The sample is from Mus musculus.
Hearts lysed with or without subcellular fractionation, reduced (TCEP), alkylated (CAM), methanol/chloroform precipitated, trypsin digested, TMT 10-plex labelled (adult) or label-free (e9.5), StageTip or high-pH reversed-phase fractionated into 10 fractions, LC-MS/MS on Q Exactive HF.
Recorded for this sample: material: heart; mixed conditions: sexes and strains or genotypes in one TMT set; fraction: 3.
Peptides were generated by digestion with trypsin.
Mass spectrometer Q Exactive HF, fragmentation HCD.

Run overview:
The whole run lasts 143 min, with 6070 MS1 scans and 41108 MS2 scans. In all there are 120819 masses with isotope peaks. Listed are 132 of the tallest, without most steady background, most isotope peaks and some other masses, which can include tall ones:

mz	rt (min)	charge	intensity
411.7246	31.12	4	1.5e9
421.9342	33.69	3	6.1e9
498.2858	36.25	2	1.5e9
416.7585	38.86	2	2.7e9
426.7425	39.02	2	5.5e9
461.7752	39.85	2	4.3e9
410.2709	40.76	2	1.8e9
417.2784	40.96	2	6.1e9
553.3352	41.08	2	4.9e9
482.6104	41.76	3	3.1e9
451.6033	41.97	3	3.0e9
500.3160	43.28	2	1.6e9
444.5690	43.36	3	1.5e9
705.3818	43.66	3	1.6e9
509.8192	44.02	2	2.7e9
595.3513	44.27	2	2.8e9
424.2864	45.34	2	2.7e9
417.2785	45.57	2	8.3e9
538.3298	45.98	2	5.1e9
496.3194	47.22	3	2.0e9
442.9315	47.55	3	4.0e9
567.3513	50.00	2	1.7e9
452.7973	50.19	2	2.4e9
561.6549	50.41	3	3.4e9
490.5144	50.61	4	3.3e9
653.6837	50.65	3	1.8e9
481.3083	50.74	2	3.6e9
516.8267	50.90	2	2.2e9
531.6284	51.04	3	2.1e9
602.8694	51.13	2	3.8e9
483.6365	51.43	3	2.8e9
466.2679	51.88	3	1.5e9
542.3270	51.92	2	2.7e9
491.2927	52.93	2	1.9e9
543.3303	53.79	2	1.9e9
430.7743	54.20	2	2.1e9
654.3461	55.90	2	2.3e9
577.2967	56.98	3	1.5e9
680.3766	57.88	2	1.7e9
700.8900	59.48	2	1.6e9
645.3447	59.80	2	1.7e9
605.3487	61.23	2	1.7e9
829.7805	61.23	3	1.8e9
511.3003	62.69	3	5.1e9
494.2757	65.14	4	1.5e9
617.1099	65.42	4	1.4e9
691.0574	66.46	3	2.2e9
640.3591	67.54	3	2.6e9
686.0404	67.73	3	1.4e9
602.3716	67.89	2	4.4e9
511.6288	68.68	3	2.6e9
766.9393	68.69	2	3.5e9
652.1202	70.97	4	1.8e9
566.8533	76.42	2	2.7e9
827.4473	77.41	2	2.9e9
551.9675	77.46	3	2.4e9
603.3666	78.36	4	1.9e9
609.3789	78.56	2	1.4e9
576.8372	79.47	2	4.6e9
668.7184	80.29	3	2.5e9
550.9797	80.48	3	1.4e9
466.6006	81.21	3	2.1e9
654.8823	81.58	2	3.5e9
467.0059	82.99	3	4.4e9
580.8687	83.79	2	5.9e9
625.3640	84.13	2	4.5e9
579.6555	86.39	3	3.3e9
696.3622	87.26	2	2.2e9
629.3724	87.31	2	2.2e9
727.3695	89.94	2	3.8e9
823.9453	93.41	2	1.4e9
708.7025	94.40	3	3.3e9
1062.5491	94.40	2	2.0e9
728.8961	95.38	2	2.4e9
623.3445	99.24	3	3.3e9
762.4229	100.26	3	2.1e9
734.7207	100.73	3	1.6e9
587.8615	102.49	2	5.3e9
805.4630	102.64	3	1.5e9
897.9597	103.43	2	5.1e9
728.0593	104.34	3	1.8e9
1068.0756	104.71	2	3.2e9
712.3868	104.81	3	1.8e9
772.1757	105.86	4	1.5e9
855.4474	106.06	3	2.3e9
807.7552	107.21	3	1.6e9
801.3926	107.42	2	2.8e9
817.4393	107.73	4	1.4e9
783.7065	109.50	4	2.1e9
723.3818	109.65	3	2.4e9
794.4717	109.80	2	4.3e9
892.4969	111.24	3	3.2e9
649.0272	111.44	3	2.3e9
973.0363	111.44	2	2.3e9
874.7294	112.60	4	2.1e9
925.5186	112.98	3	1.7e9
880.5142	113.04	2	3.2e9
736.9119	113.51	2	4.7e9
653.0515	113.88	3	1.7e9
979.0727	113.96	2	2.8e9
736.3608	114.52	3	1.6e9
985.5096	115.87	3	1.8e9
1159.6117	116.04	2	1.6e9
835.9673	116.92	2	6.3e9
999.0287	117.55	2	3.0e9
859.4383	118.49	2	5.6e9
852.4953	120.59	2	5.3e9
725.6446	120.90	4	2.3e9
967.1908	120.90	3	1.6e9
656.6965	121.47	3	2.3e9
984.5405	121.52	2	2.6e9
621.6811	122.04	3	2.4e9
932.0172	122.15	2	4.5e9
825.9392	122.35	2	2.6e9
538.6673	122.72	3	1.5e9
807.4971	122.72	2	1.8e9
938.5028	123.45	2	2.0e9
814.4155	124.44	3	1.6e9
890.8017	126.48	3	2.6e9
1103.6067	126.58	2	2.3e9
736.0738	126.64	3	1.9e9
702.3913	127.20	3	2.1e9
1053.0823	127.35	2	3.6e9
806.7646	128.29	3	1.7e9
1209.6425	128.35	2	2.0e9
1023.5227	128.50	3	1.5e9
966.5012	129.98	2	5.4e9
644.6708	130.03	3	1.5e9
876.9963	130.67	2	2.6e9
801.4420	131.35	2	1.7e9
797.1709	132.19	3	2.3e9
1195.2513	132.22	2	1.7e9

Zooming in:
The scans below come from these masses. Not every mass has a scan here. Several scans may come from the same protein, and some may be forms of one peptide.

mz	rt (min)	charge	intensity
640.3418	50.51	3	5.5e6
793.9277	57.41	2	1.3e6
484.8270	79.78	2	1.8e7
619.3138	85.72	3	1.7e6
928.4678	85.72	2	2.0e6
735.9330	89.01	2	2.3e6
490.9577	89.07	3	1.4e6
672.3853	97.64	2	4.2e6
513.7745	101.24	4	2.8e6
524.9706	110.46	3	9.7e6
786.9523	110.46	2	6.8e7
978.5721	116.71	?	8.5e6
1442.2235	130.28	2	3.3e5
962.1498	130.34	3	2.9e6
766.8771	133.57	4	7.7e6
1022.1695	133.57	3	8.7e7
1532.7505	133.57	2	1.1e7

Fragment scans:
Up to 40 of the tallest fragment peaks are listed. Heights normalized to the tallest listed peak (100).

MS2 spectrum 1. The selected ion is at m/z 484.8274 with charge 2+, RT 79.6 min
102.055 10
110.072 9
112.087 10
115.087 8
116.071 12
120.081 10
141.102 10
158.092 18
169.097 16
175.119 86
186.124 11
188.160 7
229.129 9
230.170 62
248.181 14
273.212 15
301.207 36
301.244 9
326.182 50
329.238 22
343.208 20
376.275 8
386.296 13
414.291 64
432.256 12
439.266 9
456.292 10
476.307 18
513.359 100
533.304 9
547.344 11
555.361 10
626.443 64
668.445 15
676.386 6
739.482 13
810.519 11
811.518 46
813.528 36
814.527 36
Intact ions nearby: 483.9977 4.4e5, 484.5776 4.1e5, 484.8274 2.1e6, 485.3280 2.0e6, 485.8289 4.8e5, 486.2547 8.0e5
Proposed sequence: [TMT6plex]-ALVLPAR
Probability: 98%
Fragment assignments: Imm-R-17 (112.087), internal PA-28 (141.102), y1-17 (158.092), internal PA (169.097), y1 (175.119), y2-17 (229.129), tag ion (230.170), a1 (273.212), b1 (301.207), y3-17 (326.182), y3 (343.208), a2 (386.296), b2 (414.291), y4-17 (439.266), y4 (456.292), b3 (513.359), y5 (555.361), b4 (626.443), y6 (668.445)

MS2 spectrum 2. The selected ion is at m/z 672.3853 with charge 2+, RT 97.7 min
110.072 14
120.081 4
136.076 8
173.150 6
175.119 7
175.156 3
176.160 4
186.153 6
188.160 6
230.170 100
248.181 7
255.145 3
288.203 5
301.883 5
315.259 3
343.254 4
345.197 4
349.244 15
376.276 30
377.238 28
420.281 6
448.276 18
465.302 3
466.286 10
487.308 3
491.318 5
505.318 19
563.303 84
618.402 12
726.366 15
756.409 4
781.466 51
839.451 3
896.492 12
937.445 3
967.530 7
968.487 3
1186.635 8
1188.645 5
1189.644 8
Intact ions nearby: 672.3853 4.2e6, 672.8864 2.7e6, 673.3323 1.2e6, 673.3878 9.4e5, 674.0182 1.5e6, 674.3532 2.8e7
Proposed sequence: [TMT6plex]-FAN[Deamidated]YIEK[TMT6plex]
Probability: 99%
Fragment assignments: Imm-F (120.081), Imm-Y (136.076), tag ion (230.170), a1 (349.244), y1 (376.276), b1 (377.238), a2 (420.281), b2 (448.276), y2-18 (487.308), y2 (505.318), b3 (563.303), y3 (618.402), b4 (726.366), y4 (781.466), b5 (839.451), y5 (896.492), y6 (967.530), b6 (968.487)

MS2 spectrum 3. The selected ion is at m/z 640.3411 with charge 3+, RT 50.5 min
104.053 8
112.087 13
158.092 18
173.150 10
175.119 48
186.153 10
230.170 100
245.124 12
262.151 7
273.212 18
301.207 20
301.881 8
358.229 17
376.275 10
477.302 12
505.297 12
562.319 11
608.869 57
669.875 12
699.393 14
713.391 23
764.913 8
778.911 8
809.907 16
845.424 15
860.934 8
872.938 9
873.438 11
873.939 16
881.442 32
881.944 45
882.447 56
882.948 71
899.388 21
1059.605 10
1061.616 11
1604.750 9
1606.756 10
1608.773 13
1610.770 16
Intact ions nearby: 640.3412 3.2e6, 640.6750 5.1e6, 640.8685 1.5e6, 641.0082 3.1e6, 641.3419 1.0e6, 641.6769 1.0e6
Proposed sequence: [TMT6plex]-AGFGTK[TMT6plex]GSSSSMTSR
Probability: 99%
Fragment assignments: Imm-M (104.053), Imm-R-17 (112.087), y1-17 (158.092), y1 (175.119), tag ion (230.170), y2-17 (245.124), y2 (262.151), a1 (273.212), b1 (301.207), b2 (358.229), a3 (477.302), b3 (505.297), b4 (562.319), b10^2 (669.875), b11^2 (713.391), b12^2 (778.911), y14^2 (809.907), y9 (899.388)

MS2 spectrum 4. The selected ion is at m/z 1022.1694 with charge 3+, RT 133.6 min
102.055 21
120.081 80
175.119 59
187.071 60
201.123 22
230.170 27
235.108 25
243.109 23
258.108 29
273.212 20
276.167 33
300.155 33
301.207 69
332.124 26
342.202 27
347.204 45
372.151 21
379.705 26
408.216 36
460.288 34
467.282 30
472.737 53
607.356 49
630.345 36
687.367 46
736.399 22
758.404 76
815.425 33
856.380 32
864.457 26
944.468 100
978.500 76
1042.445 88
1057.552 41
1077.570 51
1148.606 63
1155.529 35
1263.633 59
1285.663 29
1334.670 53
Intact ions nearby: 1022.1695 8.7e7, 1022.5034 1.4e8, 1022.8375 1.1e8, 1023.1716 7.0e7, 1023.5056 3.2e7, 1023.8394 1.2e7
Proposed sequence: [TMT6plex]-APS[Phospho]YGAGELLDFSLADAVNQEFLATR
Probability: 98%
Fragment assignments: Imm-E (102.055), Imm-F (120.081), y1 (175.119), internal GE (187.071), internal SL (201.123), tag ion (230.170), internal FS (235.108), internal NQ (243.109), internal QE (258.108), a1 (273.212), y2 (276.167), internal GEL (300.155), b1 (301.207), internal LLD (342.202), y3 (347.204), internal NQE (372.151), y4 (460.288), b3-98 (467.282), y5 (607.356), b4-98 (630.345), b5-98 (687.367), y6 (736.399), b6-98 (758.404), b7-98 (815.425), b6 (856.380), y7 (864.457), b8-98 (944.468), y8 (978.500), b8 (1042.445), b9-98 (1057.552), y9 (1077.570), y10 (1148.606), b9 (1155.529), y11 (1263.633), b11-98 (1285.663), y12 (1334.670)

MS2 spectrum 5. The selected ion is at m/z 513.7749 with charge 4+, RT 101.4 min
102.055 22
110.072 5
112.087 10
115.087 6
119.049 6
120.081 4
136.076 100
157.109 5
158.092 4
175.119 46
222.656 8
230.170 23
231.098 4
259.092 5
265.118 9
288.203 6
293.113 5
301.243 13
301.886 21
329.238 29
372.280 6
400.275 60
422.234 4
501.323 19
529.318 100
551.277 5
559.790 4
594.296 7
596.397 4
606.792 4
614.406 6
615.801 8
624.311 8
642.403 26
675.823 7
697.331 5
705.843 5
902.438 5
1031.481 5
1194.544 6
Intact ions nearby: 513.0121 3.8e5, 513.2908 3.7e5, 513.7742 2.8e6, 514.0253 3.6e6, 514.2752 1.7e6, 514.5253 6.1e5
Proposed sequence: [TMT6plex]-VAELYEEEMRELRR
Probability: 99%
Fragment assignments: Imm-E (102.055), Imm-R-17 (112.087), Imm-Y (136.076), y1-18 (157.109), y1-17 (158.092), y1 (175.119), y3^2 (222.656), tag ion (230.170), internal EE-28 (231.098), internal EE (259.092), internal YE-28 (265.118), internal YE (293.113), a1 (301.243), b1 (329.238), a2 (372.280), b2 (400.275), y6-17^2 (422.234), a3 (501.323), b3 (529.318), y8-17^2 (551.277), y8^2 (559.790), a4 (614.406), y9-17^2 (615.801), y9^2 (624.311), b4 (642.403), y10-17^2 (697.331), y10^2 (705.843)

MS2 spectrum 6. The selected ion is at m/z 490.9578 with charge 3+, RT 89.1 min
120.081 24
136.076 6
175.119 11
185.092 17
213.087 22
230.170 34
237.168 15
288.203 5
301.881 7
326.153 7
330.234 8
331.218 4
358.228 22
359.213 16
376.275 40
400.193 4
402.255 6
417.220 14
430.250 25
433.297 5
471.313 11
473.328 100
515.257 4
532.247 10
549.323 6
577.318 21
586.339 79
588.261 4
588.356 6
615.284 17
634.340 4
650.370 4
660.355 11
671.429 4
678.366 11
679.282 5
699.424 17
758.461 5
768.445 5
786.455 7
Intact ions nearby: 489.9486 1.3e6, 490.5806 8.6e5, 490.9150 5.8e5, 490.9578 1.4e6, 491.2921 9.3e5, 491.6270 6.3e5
Proposed sequence: [TMT6plex]-QLDLSPDPK[TMT6plex]
Probability: 99%
Fragment assignments: internal SP (185.092), internal PD (213.087), tag ion (230.170), y2^2 (237.168), a1 (330.234), b1 (358.228), y1 (376.275), b2 (471.313), y2 (473.328), b3 (586.339), y3 (588.356), a4 (671.429), b4 (699.424), a5 (758.461), b5-18 (768.445), b5 (786.455)
Further peaks fit a co-eluting peptide: [TMT6plex]-EAFTIM[Oxidation]DQNR, 3+, precursor 490.58. Ions: y1 (175.119), y3 (417.220), b2 (430.250), y4 (532.247), b3 (577.318), b4 (678.366), y5 (679.282)

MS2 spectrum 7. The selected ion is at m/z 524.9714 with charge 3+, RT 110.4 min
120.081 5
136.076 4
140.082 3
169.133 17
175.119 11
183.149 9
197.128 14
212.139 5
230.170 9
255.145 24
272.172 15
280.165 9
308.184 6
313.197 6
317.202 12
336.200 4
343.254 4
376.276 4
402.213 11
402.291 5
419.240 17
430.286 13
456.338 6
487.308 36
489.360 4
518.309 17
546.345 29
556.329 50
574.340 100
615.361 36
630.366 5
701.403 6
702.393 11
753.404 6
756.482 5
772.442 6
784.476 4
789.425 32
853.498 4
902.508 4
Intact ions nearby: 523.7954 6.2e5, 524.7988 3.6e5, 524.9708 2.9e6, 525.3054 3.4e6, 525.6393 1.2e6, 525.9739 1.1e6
Proposed sequence: [TMT6plex]-SLGSPLSSPVFPR
Probability: 99%
Fragment assignments: Imm-F (120.081), internal PV-28 (169.133), y1 (175.119), internal PV (197.128), tag ion (230.170), y2-17 (255.145), y2 (272.172), y5^2 (308.184), b1 (317.202), y3-17 (402.213), a2 (402.291), y3 (419.240), b2 (430.286), b3 (487.308), y4 (518.309), a4 (546.345), b4-18 (556.329), b4 (574.340), y5 (615.361), y6 (702.393), a6 (756.482), b6 (784.476), y7 (789.425), b7-18 (853.498), y8 (902.508)

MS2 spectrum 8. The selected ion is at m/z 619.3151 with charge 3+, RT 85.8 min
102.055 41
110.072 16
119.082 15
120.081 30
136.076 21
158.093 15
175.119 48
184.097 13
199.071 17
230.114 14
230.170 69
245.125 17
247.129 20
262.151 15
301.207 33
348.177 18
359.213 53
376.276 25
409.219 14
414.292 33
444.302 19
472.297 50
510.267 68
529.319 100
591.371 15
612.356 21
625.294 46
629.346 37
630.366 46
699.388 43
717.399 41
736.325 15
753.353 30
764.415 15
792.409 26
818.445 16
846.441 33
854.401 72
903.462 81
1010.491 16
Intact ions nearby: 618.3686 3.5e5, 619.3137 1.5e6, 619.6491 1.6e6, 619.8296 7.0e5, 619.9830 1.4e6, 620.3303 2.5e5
Proposed sequence: [TMT6plex]-ALDTSEGVTQDTFSR
Probability: 99%
Fragment assignments: Imm-E (102.055), Imm-F (120.081), y1-17 (158.093), y1 (175.119), internal TQ (230.114), tag ion (230.170), y2-17 (245.125), y2 (262.151), b1 (301.207), y3 (409.219), b2 (414.292), y4 (510.267), b3 (529.319), b4-18 (612.356), y5 (625.294), b4 (630.366), b5-18 (699.388), b5 (717.399), y6-17 (736.325), y6 (753.353), a6 (818.445), b6 (846.441), y7 (854.401), b7 (903.462), y9 (1010.491)

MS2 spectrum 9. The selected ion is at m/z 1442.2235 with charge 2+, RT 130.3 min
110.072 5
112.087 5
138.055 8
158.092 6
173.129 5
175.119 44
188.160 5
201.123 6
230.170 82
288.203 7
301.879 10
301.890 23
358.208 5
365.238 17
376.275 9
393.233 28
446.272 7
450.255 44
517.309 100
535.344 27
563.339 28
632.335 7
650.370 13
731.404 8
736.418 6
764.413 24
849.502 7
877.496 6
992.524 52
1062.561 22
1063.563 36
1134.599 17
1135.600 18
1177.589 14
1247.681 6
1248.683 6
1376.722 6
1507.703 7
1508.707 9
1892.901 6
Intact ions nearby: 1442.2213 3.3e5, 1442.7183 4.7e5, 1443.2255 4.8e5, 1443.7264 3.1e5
Proposed sequence: [TMT6plex]-YGISNLDAAIEGASDDMTVVDAASLR
Probability: 99%
Fragment assignments: Imm-R-17 (112.087), y1-17 (158.092), internal IS-28 (173.129), y1 (175.119), internal IS (201.123), tag ion (230.170), y2 (288.203), y3-17 (358.208), a1 (365.238), b1 (393.233), y4 (446.272), b2 (450.255), y5 (517.309), a3 (535.344), b3 (563.339), y6 (632.335), b4 (650.370), y7 (731.404), a5 (736.418), b5 (764.413), a6 (849.502), b6 (877.496), b7 (992.524), y10 (1062.561), b8 (1063.563), b9 (1134.599), b9 13C (1135.600), y11 (1177.589), b10 (1247.681), b10 13C (1248.683), b11 (1376.722), y15 (1507.703), y15 13C (1508.707)

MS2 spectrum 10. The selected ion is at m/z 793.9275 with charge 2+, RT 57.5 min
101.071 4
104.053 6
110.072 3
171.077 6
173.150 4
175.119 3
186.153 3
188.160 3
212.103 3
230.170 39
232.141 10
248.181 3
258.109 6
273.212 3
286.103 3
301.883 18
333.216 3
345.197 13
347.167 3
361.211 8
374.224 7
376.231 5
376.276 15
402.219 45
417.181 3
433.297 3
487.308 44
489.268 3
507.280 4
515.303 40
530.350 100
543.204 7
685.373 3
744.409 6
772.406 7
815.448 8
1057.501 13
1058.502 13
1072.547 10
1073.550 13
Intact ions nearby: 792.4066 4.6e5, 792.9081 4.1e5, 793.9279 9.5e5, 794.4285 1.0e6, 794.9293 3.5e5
Proposed sequence: [TMT6plex]-DGIP[Oxidation]GSP[Oxidation]GDPGK[TMT6plex]
Probability: 75%
Fragment assignments: internal P[Oxidation]G (171.077), tag ion (230.170), internal P[Oxidation]GS (258.109), internal P[Oxidation]GD (286.103), b1 (345.197), a2 (374.224), y1 (376.276), b2 (402.219), y2 (433.297), a3 (487.308), b3 (515.303), y3 (530.350), internal P[Oxidation]GSP[Oxidation]GD (543.204), b5 (685.373), a6 (744.409), b6 (772.406), y6 (815.448), b9 (1057.501), b9 13C (1058.502), y9 (1072.547), y9 13C (1073.550)

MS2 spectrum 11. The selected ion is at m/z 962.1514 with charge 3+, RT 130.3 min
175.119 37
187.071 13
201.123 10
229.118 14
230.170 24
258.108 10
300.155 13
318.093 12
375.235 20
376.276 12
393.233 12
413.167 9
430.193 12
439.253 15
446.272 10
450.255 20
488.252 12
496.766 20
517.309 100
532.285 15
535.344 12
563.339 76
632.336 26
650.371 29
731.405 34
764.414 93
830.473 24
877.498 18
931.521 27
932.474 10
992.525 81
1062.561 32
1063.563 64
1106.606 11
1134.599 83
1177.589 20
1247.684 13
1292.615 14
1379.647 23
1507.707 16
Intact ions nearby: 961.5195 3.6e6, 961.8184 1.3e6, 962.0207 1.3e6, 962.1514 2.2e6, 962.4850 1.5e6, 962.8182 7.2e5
Proposed sequence: [TMT6plex]-YGISNLDAAIEGASDDMTVVDAASLR as its M+1 isotope
Probability: 99%
Fragment assignments: y1 (175.119), internal DA (187.071), internal IS (201.123), internal LD (229.118), tag ion (230.170), internal DAA (258.108), internal LDA (300.155), internal SDD (318.093), y3 (375.235), b1 (393.233), internal SNLD (430.193), y4 (446.272), b2 (450.255), y5 (517.309), a3 (535.344), b3 (563.339), y6 (632.336), b4 (650.371), y7 (731.405), b5 (764.414), y8 (830.473), b6 (877.498), y9 (931.521), b7 (992.525), y10 (1062.561), b8 (1063.563), a9 (1106.606), b9 (1134.599), y11 (1177.589), b10 (1247.684), y12 (1292.615), y13 (1379.647), y15 (1507.707)

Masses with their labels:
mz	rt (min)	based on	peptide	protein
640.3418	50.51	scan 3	[TMT6plex]-AGFGTK[TMT6plex]GSSSSMTSR	Des
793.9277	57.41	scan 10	[TMT6plex]-DGIP[Oxidation]GSP[Oxidation]GDPGK[TMT6plex] (uncertain)	Col6a3, if the peptide is right
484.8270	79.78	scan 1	[TMT6plex]-ALVLPAR	Col6a3
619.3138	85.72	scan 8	[TMT6plex]-ALDTSEGVTQDTFSR	Col6a3
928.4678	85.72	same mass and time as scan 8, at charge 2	[TMT6plex]-ALDTSEGVTQDTFSR	Col6a3
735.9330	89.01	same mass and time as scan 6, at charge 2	[TMT6plex]-QLDLSPDPK[TMT6plex]	Col6a3
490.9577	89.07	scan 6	[TMT6plex]-QLDLSPDPK[TMT6plex]	Col6a3
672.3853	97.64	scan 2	[TMT6plex]-FAN[Deamidated]YIEK[TMT6plex]	Des
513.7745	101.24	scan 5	[TMT6plex]-VAELYEEEMRELRR	Des
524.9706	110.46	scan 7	[TMT6plex]-SLGSPLSSPVFPR	Des
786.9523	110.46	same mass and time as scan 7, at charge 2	[TMT6plex]-SLGSPLSSPVFPR	Des
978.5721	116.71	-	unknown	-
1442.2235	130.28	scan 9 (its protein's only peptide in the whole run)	[TMT6plex]-YGISNLDAAIEGASDDMTVVDAASLR	Mff (rests on one peptide)
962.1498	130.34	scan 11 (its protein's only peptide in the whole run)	[TMT6plex]-YGISNLDAAIEGASDDMTVVDAASLR as its M+1 isotope	Mff (rests on one peptide)
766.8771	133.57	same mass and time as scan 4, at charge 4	[TMT6plex]-APS[Phospho]YGAGELLDFSLADAVNQEFLATR	Des
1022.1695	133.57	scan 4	[TMT6plex]-APS[Phospho]YGAGELLDFSLADAVNQEFLATR	Des
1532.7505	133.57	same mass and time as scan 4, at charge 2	[TMT6plex]-APS[Phospho]YGAGELLDFSLADAVNQEFLATR	Des

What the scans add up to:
- Scans 1, 6 and 8: 3 peptides of Collagen, type VI, alpha 3 (Col6a3, J3QQ16). These scans cover residues 1796-1810, 1955-1961 and 2038-2046 of its 2677 residues. Scan 10 may belong here too.
- Scans 2, 3, 4, 5 and 7: 5 peptides of Desmin (Des, P31001). These scans cover residues 25-52, 79-104, 118-124 and 150-163 of its 469 residues.